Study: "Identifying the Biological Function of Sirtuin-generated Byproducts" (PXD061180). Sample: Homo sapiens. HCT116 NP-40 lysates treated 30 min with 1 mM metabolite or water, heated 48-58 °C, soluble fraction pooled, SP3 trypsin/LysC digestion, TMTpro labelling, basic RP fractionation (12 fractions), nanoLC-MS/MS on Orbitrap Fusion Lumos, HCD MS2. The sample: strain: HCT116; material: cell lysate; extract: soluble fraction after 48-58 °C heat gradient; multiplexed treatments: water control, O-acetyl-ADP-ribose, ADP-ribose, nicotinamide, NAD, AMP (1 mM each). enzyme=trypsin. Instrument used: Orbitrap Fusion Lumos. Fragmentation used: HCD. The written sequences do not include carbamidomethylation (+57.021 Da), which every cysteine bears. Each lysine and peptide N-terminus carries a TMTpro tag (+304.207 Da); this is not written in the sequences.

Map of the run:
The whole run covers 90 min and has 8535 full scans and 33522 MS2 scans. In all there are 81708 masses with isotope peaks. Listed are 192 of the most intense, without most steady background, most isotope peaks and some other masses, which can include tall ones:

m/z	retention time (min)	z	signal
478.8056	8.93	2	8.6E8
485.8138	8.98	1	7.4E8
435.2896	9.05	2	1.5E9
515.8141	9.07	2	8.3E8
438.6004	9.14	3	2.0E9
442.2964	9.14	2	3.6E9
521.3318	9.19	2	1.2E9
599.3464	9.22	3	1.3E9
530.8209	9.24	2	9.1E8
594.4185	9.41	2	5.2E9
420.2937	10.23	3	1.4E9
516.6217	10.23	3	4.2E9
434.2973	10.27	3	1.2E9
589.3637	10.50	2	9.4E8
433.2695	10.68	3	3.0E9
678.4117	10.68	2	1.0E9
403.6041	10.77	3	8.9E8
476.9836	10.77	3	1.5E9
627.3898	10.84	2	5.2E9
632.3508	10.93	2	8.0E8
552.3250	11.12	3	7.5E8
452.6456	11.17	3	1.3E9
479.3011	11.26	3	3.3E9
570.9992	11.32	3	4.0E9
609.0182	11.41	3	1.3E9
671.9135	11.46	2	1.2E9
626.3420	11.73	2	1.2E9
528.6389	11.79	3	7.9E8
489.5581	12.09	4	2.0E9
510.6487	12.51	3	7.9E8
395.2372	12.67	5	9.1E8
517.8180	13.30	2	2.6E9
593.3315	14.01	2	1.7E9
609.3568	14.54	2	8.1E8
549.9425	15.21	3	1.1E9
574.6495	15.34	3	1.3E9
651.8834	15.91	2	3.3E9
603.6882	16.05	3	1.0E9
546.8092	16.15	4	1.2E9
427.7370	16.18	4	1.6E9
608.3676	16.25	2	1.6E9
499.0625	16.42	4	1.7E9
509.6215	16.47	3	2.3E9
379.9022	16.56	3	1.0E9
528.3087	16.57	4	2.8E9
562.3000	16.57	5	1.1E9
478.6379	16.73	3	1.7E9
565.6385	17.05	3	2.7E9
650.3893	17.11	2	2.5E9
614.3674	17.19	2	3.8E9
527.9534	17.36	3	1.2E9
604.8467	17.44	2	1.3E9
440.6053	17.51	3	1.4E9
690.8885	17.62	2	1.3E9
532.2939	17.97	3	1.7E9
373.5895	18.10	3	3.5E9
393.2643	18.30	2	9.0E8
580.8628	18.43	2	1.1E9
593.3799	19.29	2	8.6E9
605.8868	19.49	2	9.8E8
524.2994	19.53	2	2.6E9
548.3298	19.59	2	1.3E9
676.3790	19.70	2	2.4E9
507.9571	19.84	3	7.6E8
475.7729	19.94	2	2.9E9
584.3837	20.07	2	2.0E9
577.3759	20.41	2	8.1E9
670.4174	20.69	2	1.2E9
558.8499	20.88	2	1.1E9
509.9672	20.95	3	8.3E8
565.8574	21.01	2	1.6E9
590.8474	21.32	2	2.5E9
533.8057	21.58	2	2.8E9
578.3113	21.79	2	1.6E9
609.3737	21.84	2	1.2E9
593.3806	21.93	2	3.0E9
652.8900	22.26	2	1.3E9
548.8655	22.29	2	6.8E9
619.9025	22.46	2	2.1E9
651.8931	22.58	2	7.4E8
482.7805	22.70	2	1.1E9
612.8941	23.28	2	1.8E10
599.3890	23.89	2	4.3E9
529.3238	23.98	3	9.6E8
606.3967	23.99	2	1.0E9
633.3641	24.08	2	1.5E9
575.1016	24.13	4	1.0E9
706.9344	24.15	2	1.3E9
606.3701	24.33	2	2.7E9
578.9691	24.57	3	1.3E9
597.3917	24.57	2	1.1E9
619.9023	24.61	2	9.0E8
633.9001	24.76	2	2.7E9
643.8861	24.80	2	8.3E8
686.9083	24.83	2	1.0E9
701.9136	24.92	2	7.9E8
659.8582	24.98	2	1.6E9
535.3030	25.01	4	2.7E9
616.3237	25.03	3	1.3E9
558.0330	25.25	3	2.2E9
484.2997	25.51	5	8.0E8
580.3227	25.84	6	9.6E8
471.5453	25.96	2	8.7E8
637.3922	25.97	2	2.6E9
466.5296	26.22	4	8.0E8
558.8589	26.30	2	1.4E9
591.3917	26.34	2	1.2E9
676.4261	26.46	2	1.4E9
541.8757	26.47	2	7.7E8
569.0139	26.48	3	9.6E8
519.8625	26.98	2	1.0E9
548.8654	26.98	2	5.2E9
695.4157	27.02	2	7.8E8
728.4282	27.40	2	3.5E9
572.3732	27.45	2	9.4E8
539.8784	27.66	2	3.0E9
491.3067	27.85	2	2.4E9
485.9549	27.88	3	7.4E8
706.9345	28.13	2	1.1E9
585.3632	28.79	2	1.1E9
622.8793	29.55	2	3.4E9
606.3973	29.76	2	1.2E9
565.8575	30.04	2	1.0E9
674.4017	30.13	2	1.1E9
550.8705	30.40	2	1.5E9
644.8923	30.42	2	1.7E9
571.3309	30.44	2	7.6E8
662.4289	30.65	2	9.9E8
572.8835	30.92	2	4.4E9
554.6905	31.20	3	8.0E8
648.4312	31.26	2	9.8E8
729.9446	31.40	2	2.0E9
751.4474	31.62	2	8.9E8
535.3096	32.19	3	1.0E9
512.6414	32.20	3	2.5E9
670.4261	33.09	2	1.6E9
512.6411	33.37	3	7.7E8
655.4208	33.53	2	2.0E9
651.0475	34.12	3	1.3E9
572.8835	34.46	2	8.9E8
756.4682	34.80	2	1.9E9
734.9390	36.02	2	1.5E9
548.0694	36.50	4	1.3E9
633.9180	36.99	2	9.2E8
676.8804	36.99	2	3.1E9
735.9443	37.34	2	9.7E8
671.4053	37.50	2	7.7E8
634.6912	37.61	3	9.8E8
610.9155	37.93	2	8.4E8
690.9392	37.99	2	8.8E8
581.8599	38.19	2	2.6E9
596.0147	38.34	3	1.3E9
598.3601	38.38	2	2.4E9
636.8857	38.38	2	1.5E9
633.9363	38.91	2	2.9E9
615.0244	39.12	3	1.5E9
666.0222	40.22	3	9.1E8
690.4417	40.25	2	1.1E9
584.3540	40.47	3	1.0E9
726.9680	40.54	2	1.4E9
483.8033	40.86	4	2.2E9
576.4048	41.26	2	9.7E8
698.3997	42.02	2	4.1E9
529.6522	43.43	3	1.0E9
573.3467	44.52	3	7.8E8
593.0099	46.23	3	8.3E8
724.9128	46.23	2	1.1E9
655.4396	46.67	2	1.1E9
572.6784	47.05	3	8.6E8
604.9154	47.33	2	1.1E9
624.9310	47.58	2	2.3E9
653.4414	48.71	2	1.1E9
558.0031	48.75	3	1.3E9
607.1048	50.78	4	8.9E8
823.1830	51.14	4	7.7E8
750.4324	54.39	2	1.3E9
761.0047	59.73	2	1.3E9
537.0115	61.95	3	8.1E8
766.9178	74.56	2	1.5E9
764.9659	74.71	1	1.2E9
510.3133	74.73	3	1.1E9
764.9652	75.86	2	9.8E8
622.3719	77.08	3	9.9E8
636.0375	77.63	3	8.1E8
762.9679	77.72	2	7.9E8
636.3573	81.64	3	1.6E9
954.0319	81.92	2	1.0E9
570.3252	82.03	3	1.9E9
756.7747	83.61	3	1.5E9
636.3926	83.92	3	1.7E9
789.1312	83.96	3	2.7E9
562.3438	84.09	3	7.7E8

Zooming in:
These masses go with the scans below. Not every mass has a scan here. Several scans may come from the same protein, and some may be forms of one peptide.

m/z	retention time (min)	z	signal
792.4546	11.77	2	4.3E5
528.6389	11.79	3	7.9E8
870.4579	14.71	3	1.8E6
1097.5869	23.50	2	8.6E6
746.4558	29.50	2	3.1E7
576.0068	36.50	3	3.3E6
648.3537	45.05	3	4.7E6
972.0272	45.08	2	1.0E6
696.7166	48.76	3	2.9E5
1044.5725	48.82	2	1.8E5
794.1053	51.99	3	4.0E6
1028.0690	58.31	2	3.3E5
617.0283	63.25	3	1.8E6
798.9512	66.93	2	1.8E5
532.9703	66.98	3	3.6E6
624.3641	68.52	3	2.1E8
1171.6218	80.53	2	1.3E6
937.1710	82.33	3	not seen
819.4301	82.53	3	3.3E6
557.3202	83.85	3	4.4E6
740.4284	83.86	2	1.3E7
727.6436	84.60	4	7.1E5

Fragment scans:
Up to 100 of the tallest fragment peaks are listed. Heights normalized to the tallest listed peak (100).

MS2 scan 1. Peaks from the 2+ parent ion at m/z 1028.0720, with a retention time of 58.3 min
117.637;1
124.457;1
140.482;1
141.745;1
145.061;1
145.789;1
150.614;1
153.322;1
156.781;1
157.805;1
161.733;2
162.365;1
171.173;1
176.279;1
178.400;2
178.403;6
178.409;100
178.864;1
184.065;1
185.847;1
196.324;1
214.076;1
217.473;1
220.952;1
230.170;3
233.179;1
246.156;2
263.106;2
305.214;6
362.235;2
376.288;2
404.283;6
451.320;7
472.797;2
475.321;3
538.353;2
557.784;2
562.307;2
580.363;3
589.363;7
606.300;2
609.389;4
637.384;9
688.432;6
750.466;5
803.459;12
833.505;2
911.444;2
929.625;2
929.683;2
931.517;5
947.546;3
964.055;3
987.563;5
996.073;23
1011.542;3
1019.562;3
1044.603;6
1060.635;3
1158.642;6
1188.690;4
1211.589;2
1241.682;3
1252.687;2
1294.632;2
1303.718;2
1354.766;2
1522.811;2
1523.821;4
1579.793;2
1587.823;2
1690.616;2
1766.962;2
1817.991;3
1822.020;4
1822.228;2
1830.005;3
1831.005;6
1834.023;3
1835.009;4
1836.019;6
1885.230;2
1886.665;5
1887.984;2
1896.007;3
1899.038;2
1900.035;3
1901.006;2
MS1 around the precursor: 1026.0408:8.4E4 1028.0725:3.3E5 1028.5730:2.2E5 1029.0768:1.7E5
Putative IDs:
- GLNVDQLNM[Oxidation]LGEK 99%
Source protein: Signal transducer and activator of transcription 1-alpha/beta (STAT1, P42224)
What each peak is: 305.214 whole tag; 362.235 b1; 451.320 y1; 475.321 b2; 580.363 y2; 589.363 b3; 637.384 y3; 688.432 b4; 750.466 y4; 803.459 b5; 833.505 y5-CH4SO; 931.517 b6; 947.546 y6-CH4SO; 996.073 precursor-CH4SO 2+; 1011.542 y6; 1019.562 precursor-NH3 2+; 1044.603 b7; 1060.635 y7-CH4SO; 1158.642 b8; 1188.690 y8-CH4SO; 1241.682 b9-CH4SO; 1252.687 y8; 1303.718 y9-CH4SO; 1354.766 b10-CH4SO

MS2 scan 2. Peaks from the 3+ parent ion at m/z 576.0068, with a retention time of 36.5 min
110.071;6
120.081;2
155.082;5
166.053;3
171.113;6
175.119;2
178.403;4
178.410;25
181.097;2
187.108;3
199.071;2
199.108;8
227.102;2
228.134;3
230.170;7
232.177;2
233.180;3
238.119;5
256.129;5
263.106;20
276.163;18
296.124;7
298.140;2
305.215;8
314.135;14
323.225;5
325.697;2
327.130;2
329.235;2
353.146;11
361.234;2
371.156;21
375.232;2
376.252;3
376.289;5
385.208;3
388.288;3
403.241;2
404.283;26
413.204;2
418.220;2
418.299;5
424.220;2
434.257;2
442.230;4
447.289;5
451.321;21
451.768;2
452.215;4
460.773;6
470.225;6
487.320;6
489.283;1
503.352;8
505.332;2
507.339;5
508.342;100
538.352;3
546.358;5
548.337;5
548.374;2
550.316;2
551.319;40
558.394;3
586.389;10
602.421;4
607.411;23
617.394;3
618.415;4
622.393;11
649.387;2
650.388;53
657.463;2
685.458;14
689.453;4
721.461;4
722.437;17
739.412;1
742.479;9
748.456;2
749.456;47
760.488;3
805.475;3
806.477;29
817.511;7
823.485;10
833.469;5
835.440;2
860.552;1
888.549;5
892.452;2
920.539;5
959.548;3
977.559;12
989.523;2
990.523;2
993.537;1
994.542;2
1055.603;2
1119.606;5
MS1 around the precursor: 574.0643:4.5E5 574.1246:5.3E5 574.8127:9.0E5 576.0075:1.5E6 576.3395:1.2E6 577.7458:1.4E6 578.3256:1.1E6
Putative IDs:
- VM[Oxidation]VVGPTDVGK 99%
Source protein: Polyribonucleotide 5'-hydroxyl-kinase Clp1 (CLP1, Q92989)
What each peak is: 155.082 GP internal; 171.113 PT-CO internal; 181.097 PT-H2O internal; 199.108 PT internal; 238.119 GPT-H2O internal; 256.129 GPT internal; 296.124 PTD-H2O internal; 305.215 whole tag; 314.135 PTD internal; 371.156 GPTD internal; 376.289 a1; 403.241 y5-H2O 2+; 404.283 b1; 413.204 PTDV internal; 451.321 y1; 451.768 y6-H2O 2+; 460.773 y6 2+; 470.225 PTDVG internal; 487.320 b2-CH4SO; 489.283 y7 2+; 508.342 y2; 551.319 b2; 586.389 b3-CH4SO; 607.411 y3; 622.393 a3; 650.388 b3; 685.458 b4-CH4SO; 721.461 a4; 722.437 y4; 742.479 b5-CH4SO; 749.456 b4; 805.475 y5-H2O; 806.477 b5; 823.485 y5; 920.539 y6; 959.548 y7-H2O; 977.559 y7; 1055.603 b8-CH4SO; 1119.606 b8

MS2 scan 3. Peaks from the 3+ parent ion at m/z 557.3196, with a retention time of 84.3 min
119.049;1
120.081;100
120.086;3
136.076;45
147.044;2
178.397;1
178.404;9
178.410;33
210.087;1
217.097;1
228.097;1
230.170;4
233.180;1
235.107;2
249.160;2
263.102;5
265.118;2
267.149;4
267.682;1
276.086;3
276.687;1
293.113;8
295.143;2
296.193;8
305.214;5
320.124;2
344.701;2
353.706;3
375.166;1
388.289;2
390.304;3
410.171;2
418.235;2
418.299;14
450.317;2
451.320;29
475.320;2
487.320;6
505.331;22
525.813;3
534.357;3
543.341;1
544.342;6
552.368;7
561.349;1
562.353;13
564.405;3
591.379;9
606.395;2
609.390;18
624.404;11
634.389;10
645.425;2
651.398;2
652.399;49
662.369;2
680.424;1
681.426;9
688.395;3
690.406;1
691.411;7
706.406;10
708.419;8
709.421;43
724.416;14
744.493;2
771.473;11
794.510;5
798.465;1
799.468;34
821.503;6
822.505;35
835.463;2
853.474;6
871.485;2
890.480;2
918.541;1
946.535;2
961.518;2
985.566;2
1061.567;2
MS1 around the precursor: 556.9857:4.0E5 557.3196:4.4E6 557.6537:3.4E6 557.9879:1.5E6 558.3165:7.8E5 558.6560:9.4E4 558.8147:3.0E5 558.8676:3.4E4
Putative IDs:
- LSFFFDGTK 99%
Source protein: NFATC2-interacting protein (NFATC2IP, Q8NCF5)
What each peak is: 120.081 immonium F; 217.097 SF-H2O internal; 235.107 SF internal; 263.102 FD internal; 267.149 FF-CO internal; 267.682 y2-H2O 2+; 276.687 y2 2+; 295.143 FF internal; 296.193 y3-H2O 2+; 305.214 whole tag; 320.124 FDG internal; 353.706 y4-H2O 2+; 390.304 a1; 410.171 FFD internal; 418.299 b1; 451.320 y1; 487.320 b2-H2O; 505.331 b2; 534.357 y2-H2O; 552.368 y2; 591.379 y3-H2O; 609.390 y3; 624.404 a3; 634.389 b3-H2O; 652.399 b3; 706.406 y4-H2O; 724.416 y4; 771.473 a4; 799.468 b4; 853.474 y5-H2O; 871.485 y5; 918.541 a5; 946.535 b5; 1061.567 b6

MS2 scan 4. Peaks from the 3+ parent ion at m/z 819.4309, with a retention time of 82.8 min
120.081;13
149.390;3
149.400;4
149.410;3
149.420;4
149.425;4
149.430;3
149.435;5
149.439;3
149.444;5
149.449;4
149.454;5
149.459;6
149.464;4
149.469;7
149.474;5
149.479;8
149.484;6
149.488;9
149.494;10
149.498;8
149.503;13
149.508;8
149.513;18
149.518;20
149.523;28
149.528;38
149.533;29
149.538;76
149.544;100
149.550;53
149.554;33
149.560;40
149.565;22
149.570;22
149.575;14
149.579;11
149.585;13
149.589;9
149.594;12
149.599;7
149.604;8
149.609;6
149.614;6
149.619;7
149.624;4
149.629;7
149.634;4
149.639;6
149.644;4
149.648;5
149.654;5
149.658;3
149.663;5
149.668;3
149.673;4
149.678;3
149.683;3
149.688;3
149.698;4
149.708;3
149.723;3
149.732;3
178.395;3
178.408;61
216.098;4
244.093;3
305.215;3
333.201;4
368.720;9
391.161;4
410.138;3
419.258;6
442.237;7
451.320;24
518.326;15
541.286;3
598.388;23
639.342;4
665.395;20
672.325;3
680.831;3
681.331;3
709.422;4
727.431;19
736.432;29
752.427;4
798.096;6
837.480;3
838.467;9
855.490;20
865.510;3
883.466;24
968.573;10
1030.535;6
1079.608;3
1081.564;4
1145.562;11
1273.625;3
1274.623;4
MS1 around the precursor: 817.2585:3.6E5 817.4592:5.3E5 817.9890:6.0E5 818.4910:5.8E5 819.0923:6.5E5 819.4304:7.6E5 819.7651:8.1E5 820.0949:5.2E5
Putative IDs:
- NVFAM[Oxidation]FDQSQIQEFK 99%
Source protein: Myosin regulatory light polypeptide 9 (MYL9, P24844) (or a close relative)
What each peak is: 120.081 immonium F; 305.215 whole tag; 391.161 FDQ internal; 410.138 M[Oxidation]FD internal; 419.258 b1; 451.320 y1; 518.326 b2; 598.388 y2; 665.395 b3; 709.422 y3-H2O; 727.431 y3; 736.432 b4; 798.096 precursor-CH4SO 3+; 837.480 y4-H2O; 838.467 y4-NH3; 855.490 y4; 883.466 b5; 968.573 y5; 1030.535 b6; 1079.608 y6-NH3; 1081.564 b7-CH4SO; 1145.562 b7; 1273.625 b8; 1274.623 b8 isotope

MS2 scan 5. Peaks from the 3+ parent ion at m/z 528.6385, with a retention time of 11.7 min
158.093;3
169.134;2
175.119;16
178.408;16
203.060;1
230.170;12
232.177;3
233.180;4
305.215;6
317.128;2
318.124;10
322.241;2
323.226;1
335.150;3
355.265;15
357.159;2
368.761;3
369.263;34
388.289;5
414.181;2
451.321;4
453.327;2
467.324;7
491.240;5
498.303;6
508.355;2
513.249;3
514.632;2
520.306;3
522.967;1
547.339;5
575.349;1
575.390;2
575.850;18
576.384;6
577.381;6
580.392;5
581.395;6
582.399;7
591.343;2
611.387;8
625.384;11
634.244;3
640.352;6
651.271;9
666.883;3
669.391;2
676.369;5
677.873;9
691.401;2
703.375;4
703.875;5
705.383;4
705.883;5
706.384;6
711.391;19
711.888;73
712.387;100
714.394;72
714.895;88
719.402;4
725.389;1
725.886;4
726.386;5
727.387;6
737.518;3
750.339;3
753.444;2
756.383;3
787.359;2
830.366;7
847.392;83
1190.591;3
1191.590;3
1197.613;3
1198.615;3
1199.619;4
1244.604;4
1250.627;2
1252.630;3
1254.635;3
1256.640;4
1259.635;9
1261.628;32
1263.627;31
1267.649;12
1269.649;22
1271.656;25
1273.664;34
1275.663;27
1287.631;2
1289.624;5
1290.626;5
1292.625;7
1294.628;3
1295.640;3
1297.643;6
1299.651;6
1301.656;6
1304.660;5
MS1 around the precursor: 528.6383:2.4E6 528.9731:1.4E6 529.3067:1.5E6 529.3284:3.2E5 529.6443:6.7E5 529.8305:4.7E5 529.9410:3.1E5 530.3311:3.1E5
Putative IDs:
- KPVCGVCR 99%
Source protein: E3 ubiquitin-protein ligase RNF114 (RNF114, Q9Y508)
What each peak is: 158.093 y1-NH3; 175.119 y1; 305.215 whole tag; 317.128 VCG internal; 318.124 y2-NH3; 335.150 y2; 357.159 PVC internal; 369.263 b1 2+; 414.181 PVCG internal; 467.324 b3 2+; 491.240 y4; 513.249 PVCGV internal; 522.967 precursor-NH3 3+; 547.339 b4 2+; 575.850 b5 2+; 625.384 b6 2+; 634.244 y5-NH3; 651.271 y5; 737.518 b1; 750.339 y6; 830.366 y7-NH3; 847.392 y7

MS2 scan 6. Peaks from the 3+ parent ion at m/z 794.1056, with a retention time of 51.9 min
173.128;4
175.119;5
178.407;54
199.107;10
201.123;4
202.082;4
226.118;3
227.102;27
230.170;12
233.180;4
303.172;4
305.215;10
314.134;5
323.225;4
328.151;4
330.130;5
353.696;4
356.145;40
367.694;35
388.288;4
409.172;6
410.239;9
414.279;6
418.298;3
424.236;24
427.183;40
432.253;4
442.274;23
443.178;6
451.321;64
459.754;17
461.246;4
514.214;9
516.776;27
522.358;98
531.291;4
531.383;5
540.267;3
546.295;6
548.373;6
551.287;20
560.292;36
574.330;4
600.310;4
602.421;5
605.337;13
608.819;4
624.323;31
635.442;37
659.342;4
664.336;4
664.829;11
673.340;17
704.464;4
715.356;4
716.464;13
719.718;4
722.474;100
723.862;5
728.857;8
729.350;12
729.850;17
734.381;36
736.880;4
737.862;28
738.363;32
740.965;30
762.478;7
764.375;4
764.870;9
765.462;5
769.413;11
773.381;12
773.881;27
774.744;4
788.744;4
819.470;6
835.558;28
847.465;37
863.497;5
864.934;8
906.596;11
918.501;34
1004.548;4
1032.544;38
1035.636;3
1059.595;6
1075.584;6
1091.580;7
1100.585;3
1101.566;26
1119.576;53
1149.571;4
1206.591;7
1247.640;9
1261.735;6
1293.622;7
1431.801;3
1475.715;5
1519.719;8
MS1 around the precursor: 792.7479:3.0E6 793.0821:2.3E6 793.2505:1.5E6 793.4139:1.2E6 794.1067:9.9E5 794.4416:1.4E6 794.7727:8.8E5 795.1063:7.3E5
Putative IDs:
- HYEIANSPEEAISLAK 99%
Source protein: 14-3-3 protein sigma (SFN, P31947)
What each peak is: 173.128 IS-CO internal; 199.107 PE-CO internal; 201.123 IS internal; 202.082 NS internal; 227.102 PE internal; 303.172 b2 2+; 305.215 whole tag; 314.134 SPE internal; 330.130 EEA internal; 356.145 PEE internal; 367.694 b3 2+; 414.279 a1; 424.236 b4 2+; 427.183 PEEA internal; 442.274 b1; 443.178 SPEE internal; 451.321 y1; 459.754 b5 2+; 516.776 b6 2+; 522.358 y2; 540.267 PEEAI internal; 551.287 b7-H2O 2+; 560.292 b7 2+; 574.330 y8-NH3 2+; 600.310 b8-NH3 2+; 605.337 b2; 608.819 b8 2+; 635.442 y3; 664.336 b9-H2O 2+; 664.829 b9-NH3 2+; 673.340 b9 2+; 704.464 y4-H2O; 722.474 y4; 728.857 b10-H2O 2+; 729.350 b10-NH3 2+; 729.850 b10-NH3 2+ isotope; 734.381 b3; 737.862 b10 2+; 738.363 b10 2+ isotope; 764.375 b11-H2O 2+; 764.870 b11-NH3 2+; 773.381 b11 2+; 819.470 a4; 835.558 y5; 847.465 b4; 906.596 y6; 918.501 b5; 1004.548 a6; 1032.544 b6; 1035.636 y7; 1091.580 a7; 1101.566 b7-H2O; 1119.576 b7; 1261.735 y9

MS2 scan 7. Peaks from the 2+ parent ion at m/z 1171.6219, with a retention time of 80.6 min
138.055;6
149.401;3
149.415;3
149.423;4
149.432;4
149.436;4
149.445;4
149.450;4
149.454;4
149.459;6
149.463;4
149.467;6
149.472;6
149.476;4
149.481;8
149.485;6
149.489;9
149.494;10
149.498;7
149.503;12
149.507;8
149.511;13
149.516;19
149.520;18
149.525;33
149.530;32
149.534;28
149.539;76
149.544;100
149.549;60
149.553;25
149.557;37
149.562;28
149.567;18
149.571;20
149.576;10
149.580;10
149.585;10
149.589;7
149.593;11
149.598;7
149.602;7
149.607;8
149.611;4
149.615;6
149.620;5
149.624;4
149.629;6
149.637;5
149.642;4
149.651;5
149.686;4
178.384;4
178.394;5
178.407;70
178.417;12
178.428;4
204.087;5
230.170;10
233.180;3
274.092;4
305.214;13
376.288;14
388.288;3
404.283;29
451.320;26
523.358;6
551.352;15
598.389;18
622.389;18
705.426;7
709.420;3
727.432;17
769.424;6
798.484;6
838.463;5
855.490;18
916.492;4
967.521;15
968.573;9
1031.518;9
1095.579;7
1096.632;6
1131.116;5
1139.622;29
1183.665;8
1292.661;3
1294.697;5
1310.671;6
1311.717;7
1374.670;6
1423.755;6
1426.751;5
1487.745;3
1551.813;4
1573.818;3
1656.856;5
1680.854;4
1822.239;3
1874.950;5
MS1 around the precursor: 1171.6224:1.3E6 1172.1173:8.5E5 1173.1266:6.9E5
Against scan 4, the neutral mass is about 114.04 Da lighter. The peaks in common include that scan's y1, y2, y3, y4 and y5. Shifted by that mass: that scan's b2 to 404.283 (b1 here), b3 to 551.352 (b2 here), b4 to 622.389 (b3 here), b5 to 769.424 (b4 here), b6 to 916.492 (b5 here).
Putative IDs:
- VFAM[Oxidation]FDQSQIQEFK 99%
Source protein: Myosin regulatory light polypeptide 9 (MYL9, P24844) (or a close relative)
What each peak is: 305.214 whole tag; 376.288 a1; 404.283 b1; 451.320 y1; 523.358 a2; 551.352 b2; 598.389 y2; 622.389 b3; 705.426 b4-CH4SO; 709.420 y3-H2O; 727.432 y3; 769.424 b4; 838.463 y4-NH3; 855.490 y4; 916.492 b5; 967.521 b6-CH4SO; 968.573 y5; 1031.518 b6; 1095.579 b7-CH4SO; 1096.632 y6; 1139.622 precursor-CH4SO 2+; 1183.665 y7; 1294.697 y8-NH3; 1310.671 b9-CH4SO; 1311.717 y8; 1374.670 b9; 1423.755 b10-CH4SO; 1426.751 y9; 1487.745 b10; 1551.813 b11-CH4SO; 1573.818 y10; 1656.856 y11-CH4SO; 1680.854 b12-CH4SO; 1874.950 y13-CH4SO

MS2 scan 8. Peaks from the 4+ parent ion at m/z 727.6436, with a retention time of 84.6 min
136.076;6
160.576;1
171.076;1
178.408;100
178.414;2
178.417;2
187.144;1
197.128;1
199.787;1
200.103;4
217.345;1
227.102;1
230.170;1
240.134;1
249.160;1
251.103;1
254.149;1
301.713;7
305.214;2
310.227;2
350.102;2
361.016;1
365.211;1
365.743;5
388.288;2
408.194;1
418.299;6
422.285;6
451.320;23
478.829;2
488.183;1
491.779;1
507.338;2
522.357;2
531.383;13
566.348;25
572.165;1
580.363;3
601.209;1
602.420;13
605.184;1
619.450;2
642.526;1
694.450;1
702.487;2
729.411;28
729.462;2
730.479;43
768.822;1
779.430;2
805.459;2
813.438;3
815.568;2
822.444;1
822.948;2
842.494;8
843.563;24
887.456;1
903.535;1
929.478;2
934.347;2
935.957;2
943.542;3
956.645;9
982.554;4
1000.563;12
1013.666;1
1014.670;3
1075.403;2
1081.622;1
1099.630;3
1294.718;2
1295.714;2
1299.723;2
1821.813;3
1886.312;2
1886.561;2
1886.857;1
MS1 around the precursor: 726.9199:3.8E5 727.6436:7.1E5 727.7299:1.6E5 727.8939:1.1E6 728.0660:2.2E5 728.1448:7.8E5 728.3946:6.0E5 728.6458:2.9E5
Putative IDs:
- LLAQLLGTSEEDSM[Oxidation]VGTLYDK 99%
Source protein: MYG1 exonuclease (MYG1, Q9HB07)
What each peak is: 136.076 immonium Y; 200.103 AQ internal; 305.214 whole tag; 350.102 DSM[Oxidation] internal; 365.211 y3 2+; 418.299 b1; 451.320 y1; 491.779 y6-H2O 2+; 531.383 b2; 566.348 y2; 602.420 b3; 702.487 a4; 729.411 y3; 730.479 b4; 815.568 a5; 842.494 y4; 843.563 b5; 943.542 y5; 956.645 b6; 982.554 y6-H2O; 1000.563 y6; 1013.666 b7; 1081.622 y7-H2O; 1099.630 y7

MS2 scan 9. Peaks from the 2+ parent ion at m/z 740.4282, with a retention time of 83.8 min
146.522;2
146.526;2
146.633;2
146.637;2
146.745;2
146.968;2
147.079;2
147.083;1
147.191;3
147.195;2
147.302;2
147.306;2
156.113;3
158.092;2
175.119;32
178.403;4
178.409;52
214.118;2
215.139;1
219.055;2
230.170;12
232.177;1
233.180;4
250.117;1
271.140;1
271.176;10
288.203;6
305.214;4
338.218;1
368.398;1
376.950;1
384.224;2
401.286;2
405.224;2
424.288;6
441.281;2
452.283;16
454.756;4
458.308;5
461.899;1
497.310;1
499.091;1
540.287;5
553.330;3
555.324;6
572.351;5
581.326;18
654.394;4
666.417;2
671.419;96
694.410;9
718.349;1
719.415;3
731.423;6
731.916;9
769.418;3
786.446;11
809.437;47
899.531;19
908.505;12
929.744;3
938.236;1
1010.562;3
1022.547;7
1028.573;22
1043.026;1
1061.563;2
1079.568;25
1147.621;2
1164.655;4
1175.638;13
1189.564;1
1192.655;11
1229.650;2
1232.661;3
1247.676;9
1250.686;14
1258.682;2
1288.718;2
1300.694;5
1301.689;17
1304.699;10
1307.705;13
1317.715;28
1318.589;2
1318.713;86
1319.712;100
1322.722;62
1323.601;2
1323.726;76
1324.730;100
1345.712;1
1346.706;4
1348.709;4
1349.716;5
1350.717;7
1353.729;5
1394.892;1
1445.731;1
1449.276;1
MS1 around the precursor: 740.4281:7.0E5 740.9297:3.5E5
Putative IDs:
- FEIDVNGILR 99%
Source protein: Endoplasmic reticulum chaperone BiP (HSPA5, P11021)
What each peak is: 158.092 y1-NH3; 175.119 y1; 271.140 VNG internal; 271.176 y2-NH3; 288.203 y2; 305.214 whole tag; 384.224 VNGI internal; 401.286 y3; 424.288 a1; 441.281 y4-NH3; 452.283 b1; 458.308 y4; 553.330 a2; 555.324 y5-NH3; 572.351 y5; 581.326 b2; 654.394 y6-NH3; 666.417 a3; 671.419 y6; 694.410 b3; 731.423 precursor-H2O 2+; 731.916 precursor-NH3 2+; 769.418 y7-NH3; 786.446 y7; 809.437 b4; 899.531 y8; 908.505 b5; 1010.562 y9-H2O; 1022.547 b6; 1028.573 y9; 1061.563 b7-H2O; 1079.568 b7; 1164.655 a8; 1192.655 b8; 1288.718 b9-NH3

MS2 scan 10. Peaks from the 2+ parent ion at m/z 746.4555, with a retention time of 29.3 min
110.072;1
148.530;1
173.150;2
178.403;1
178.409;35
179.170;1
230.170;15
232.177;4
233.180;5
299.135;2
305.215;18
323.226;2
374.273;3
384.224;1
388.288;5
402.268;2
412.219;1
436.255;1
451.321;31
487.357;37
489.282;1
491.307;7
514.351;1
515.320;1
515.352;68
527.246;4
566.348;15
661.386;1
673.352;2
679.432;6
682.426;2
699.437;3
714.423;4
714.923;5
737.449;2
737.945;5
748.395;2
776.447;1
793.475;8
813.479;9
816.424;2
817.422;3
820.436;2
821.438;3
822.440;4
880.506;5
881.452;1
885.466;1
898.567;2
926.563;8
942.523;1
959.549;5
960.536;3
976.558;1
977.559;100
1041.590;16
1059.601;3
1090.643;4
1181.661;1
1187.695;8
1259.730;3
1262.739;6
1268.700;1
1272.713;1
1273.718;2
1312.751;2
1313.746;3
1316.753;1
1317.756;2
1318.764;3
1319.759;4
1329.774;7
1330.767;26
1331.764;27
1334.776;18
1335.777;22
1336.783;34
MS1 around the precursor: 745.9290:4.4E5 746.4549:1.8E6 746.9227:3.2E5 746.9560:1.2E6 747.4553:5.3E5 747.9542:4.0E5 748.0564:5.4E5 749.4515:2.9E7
Putative IDs:
- PIPSNIDK 99%
Source protein: Probable ATP-dependent RNA helicase DDX6 (DDX6, P26196)
What each peak is: 299.135 PSN internal; 305.215 whole tag; 374.273 a1; 402.268 b1; 412.219 IPSN internal; 451.321 y1; 487.357 a2; 489.282 y6 2+; 515.352 b2; 527.246 PSNID internal; 566.348 y2; 679.432 y3; 699.437 b4; 737.449 precursor-H2O 2+; 737.945 precursor-NH3 2+; 776.447 y4-NH3; 793.475 y4; 813.479 b5; 880.506 y5; 898.567 a6; 926.563 b6; 959.549 y6-H2O; 960.536 y6-NH3; 977.559 y6; 1041.590 b7; 1090.643 y7

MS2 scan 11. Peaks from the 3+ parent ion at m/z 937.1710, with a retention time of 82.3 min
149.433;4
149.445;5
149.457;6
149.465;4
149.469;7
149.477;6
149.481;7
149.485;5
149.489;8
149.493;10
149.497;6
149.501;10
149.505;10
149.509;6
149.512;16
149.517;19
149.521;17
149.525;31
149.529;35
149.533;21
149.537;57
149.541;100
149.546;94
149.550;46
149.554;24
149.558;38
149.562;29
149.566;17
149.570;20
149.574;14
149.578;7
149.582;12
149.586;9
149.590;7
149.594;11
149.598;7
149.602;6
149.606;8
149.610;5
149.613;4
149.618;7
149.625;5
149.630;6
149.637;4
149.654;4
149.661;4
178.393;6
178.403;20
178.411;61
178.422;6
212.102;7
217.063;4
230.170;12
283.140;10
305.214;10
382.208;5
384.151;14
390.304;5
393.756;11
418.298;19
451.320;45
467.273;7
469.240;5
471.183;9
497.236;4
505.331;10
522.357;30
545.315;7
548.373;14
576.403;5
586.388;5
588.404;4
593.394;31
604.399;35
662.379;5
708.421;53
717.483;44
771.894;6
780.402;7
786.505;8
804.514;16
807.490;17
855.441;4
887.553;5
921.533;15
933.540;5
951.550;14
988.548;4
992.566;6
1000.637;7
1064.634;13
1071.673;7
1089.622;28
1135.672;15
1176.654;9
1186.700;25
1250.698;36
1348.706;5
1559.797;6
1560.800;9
Putative IDs:
- ISVISM[Oxidation]LADPNGDSPANVDAAK 99%
Source protein: Ubiquitin-conjugating enzyme E2 G1 (UBE2G1, P62253)
What each peak is: 283.140 PAN internal; 305.214 whole tag; 382.208 PANV internal; 384.151 DPNG internal; 390.304 a1; 418.298 b1; 451.320 y1; 471.183 PNGDS internal; 497.236 PANVD internal; 505.331 b2; 522.357 y2; 545.315 y8 2+; 576.403 a3; 586.388 b3-H2O; 593.394 y3; 604.399 b3; 708.421 y4; 717.483 b4; 771.894 y13-NH3 2+; 780.402 y13 2+; 786.505 b5-H2O; 804.514 b5; 807.490 y5; 887.553 b6-CH4SO; 921.533 y6; 933.540 b6-H2O; 951.550 b6; 992.566 y7; 1000.637 b7-CH4SO; 1064.634 b7; 1071.673 b8-CH4SO; 1089.622 y8; 1135.672 b8; 1176.654 y9; 1186.700 b9-CH4SO; 1250.698 b9; 1348.706 y11; 1559.797 y13; 1560.800 y13 isotope

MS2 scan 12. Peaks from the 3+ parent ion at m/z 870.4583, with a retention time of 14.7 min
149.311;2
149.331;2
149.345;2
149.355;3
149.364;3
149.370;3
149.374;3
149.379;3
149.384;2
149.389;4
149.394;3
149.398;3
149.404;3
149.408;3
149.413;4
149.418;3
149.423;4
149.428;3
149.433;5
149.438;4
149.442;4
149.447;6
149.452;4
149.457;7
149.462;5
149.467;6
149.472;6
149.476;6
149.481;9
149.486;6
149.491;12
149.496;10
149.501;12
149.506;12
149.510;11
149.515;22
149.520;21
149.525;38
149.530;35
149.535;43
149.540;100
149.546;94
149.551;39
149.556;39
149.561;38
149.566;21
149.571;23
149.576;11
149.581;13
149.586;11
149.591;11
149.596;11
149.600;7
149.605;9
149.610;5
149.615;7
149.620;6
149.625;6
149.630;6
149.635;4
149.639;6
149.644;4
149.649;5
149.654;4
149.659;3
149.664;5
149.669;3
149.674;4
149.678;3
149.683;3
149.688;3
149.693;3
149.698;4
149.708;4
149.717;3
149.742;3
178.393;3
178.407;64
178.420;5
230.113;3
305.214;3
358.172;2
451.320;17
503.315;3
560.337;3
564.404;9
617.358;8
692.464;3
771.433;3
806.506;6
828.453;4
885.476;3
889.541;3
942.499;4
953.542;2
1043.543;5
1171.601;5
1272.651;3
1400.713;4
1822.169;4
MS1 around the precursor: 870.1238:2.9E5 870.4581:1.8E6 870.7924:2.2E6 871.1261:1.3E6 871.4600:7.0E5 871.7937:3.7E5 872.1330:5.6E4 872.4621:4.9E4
Putative IDs:
- PTGGPGGGGTQTQQQM[Oxidation]NQLK 90%
Source protein: Probable ATP-dependent RNA helicase DDX6 (DDX6, P26196)
What each peak is: 305.214 whole tag; 451.320 y1; 503.315 b2; 560.337 b3; 564.404 y2; 617.358 b4; 692.464 y3; 771.433 b6; 806.506 y4; 828.453 b7; 885.476 b8; 889.541 y5-CH4SO; 942.499 b9; 953.542 y5; 1043.543 b10; 1171.601 b11; 1272.651 b12; 1400.713 b13

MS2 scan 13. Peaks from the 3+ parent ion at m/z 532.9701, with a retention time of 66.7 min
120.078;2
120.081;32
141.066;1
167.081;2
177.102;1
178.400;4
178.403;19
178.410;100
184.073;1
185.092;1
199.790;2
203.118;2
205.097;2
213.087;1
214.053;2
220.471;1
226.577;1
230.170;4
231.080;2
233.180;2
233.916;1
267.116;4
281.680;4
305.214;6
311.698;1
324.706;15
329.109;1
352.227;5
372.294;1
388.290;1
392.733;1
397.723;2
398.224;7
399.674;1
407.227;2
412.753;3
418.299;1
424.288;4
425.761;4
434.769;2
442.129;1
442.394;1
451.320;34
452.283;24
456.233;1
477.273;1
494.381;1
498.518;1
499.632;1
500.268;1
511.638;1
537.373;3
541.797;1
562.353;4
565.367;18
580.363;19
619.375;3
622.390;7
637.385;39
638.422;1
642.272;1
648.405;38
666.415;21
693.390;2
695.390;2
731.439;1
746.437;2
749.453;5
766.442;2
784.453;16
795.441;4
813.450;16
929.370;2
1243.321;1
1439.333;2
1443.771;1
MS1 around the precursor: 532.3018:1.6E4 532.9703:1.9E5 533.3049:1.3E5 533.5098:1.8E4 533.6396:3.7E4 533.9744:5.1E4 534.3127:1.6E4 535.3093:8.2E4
Putative IDs:
- FLTM[Oxidation]FGEK 99%
Source protein: Myosin regulatory light polypeptide 9 (MYL9, P24844) (or a close relative)
What each peak is: 120.081 immonium F; 177.102 FG-CO internal; 205.097 FG internal; 281.680 y2-H2O 2+; 305.214 whole tag; 392.733 y4 2+; 424.288 a1; 451.320 y1; 452.283 b1; 511.638 precursor-CH4SO 3+; 537.373 a2; 562.353 y2-H2O; 565.367 b2; 580.363 y2; 619.375 y3-H2O; 637.385 y3; 638.422 a3; 648.405 b3-H2O; 666.415 b3; 749.453 b4-CH4SO; 766.442 y4-H2O; 784.453 y4; 795.441 b4-H2O; 813.450 b4

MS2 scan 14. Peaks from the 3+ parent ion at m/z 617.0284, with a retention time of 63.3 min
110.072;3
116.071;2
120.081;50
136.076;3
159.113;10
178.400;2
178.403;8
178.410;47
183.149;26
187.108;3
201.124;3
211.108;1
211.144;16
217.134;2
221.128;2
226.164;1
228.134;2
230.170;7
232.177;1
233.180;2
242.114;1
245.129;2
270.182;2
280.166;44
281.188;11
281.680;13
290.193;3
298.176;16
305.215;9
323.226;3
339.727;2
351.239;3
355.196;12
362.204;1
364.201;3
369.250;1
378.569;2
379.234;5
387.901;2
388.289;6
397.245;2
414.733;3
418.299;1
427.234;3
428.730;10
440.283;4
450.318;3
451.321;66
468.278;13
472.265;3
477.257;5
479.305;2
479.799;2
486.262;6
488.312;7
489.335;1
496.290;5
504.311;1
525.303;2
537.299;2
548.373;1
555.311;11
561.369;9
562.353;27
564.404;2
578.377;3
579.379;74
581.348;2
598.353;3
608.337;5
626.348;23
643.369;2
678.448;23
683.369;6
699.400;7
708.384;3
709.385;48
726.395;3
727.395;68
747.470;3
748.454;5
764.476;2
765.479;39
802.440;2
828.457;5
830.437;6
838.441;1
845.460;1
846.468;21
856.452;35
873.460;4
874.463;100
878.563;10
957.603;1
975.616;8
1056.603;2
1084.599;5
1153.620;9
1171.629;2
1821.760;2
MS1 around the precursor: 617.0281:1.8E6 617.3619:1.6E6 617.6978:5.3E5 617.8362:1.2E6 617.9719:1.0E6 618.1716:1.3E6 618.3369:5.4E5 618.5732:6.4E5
Putative IDs:
- YSATFPLSVQK 99%
Source protein: Probable ATP-dependent RNA helicase DDX6 (DDX6, P26196)
What each peak is: 120.081 immonium F; 136.076 immonium Y; 159.113 SV-CO internal; 183.149 PL-CO internal; 187.108 SV internal; 201.124 LS internal; 211.144 PL internal; 217.134 FP-CO internal; 226.164 y1 2+; 228.134 VQ internal; 245.129 FP internal; 280.166 PLS-H2O internal; 281.680 y2-NH3 2+; 290.193 y2 2+; 298.176 PLS internal; 305.215 whole tag; 339.727 y3 2+; 397.245 PLSV internal; 440.283 a1; 451.321 y1; 468.278 b1; 479.305 y6-H2O 2+; 479.799 y6-NH3 2+; 488.312 y6 2+; 525.303 PLSVQ internal; 537.299 b2-H2O; 555.311 b2; 561.369 y2-H2O; 562.353 y2-NH3; 579.379 y2; 598.353 a3; 608.337 b3-H2O; 626.348 b3; 678.448 y3; 699.400 a4; 709.385 b4-H2O; 727.395 b4; 747.470 y4-H2O; 748.454 y4-NH3; 765.479 y4; 846.468 a5; 856.452 b5-H2O; 874.463 b5; 878.563 y5; 957.603 y6-H2O; 975.616 y6; 1056.603 a7; 1084.599 b7; 1153.620 b8-H2O; 1171.629 b8

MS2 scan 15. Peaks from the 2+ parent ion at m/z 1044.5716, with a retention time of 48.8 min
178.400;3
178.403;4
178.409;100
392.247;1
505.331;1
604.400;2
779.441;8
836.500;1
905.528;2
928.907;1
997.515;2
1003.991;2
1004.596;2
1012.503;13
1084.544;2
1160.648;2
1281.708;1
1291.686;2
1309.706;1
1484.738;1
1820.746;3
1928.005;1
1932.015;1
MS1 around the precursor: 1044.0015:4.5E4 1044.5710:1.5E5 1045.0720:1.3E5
Putative IDs:
- SIVTAEVSSMPACK 99%
Source protein: Trafficking protein particle complex subunit 6B (TRAPPC6B, Q86SZ2)
What each peak is: 392.247 b1; 505.331 b2; 604.400 b3; 779.441 y4; 905.528 b6; 997.515 y6; 1004.596 b7; 1084.544 y7; 1160.648 b9-H2O; 1281.708 a10; 1291.686 b10-H2O; 1309.706 b10; 1484.738 y11

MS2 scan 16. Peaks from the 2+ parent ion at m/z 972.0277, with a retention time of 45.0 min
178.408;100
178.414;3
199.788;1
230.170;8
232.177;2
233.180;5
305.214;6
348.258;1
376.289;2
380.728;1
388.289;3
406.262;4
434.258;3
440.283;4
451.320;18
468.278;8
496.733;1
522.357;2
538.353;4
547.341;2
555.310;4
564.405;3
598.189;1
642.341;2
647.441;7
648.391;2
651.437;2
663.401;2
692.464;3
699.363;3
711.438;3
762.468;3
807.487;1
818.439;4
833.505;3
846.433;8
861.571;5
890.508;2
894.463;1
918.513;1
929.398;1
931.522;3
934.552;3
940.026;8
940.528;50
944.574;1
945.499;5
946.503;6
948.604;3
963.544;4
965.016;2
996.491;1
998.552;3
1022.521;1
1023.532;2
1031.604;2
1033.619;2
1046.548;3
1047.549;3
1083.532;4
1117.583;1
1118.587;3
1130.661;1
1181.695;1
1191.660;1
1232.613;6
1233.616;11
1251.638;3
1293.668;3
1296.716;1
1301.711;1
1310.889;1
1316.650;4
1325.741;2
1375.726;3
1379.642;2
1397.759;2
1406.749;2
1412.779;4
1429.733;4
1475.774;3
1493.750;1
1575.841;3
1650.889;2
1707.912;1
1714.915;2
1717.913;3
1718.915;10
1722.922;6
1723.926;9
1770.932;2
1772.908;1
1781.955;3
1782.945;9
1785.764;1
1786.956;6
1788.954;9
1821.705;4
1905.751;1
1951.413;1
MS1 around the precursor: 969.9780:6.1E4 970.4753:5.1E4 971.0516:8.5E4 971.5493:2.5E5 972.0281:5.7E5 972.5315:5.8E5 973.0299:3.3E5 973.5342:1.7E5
Putative IDs:
- YSSGFVTADM[Oxidation]IK 99%
Source protein: NADH-cytochrome b5 reductase 2 (CYB5R2, Q6BCY4)
What each peak is: 305.214 whole tag; 440.283 a1; 451.320 y1; 468.278 b1; 555.310 b2; 564.405 y2; 642.341 b3; 647.441 y3-CH4SO; 699.363 b4; 711.438 y3; 762.468 y4-CH4SO; 818.439 a5; 833.505 y5-CH4SO; 846.433 b5; 934.552 y6-CH4SO; 940.026 precursor-CH4SO 2+; 945.499 b6; 946.503 b6 isotope; 998.552 y6; 1033.619 y7-CH4SO; 1046.548 b7; 1047.549 b7 isotope; 1117.583 b8; 1232.613 b9; 1301.711 y9; 1379.642 b10; 1475.774 y11

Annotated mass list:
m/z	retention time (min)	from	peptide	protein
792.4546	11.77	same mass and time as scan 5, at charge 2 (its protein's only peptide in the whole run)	KPVCGVCR	RNF114 (rests on one peptide)
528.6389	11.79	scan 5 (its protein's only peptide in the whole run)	KPVCGVCR	RNF114 (rests on one peptide)
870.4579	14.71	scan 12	PTGGPGGGGTQTQQQM[Oxidation]NQLK	DDX6
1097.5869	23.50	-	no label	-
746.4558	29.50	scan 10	PIPSNIDK	DDX6
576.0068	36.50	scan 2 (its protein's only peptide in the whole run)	VM[Oxidation]VVGPTDVGK	CLP1 (rests on one peptide)
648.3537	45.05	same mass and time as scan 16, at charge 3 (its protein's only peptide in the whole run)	YSSGFVTADM[Oxidation]IK	CYB5R2 (rests on one peptide)
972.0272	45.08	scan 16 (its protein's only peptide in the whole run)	YSSGFVTADM[Oxidation]IK	CYB5R2 (rests on one peptide)
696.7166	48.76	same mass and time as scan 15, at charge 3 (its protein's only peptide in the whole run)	SIVTAEVSSMPACK	TRAPPC6B (rests on one peptide)
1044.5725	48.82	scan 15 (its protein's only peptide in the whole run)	SIVTAEVSSMPACK	TRAPPC6B (rests on one peptide)
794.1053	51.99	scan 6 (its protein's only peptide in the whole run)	HYEIANSPEEAISLAK	SFN (rests on one peptide)
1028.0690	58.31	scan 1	GLNVDQLNM[Oxidation]LGEK	STAT1
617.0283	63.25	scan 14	YSATFPLSVQK	DDX6
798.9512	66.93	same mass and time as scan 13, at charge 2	FLTM[Oxidation]FGEK	MYL9 (or a close relative)
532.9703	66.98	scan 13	FLTM[Oxidation]FGEK	MYL9 (or a close relative)
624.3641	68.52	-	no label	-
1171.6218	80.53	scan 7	VFAM[Oxidation]FDQSQIQEFK	MYL9 (or a close relative)
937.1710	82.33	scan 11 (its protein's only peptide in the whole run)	ISVISM[Oxidation]LADPNGDSPANVDAAK	UBE2G1 (rests on one peptide)
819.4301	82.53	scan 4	NVFAM[Oxidation]FDQSQIQEFK	MYL9 (or a close relative)
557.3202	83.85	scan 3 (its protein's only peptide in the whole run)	LSFFFDGTK	NFATC2IP (rests on one peptide)
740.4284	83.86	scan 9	FEIDVNGILR	HSPA5
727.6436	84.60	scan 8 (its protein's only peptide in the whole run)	LLAQLLGTSEEDSM[Oxidation]VGTLYDK	MYG1 (rests on one peptide)

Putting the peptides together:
- Scans 4, 7 and 13: 3 peptides of Myosin regulatory light polypeptide 9 (MYL9, P24844). These scans cover residues 21-35 and 86-93 of its 172 residues. Each could also come from a close relative.
- Scans 10, 12 and 14: 3 peptides of Probable ATP-dependent RNA helicase DDX6 (DDX6, P26196). These scans cover residues 27-46, 276-286 and 459-466 of its 483 residues.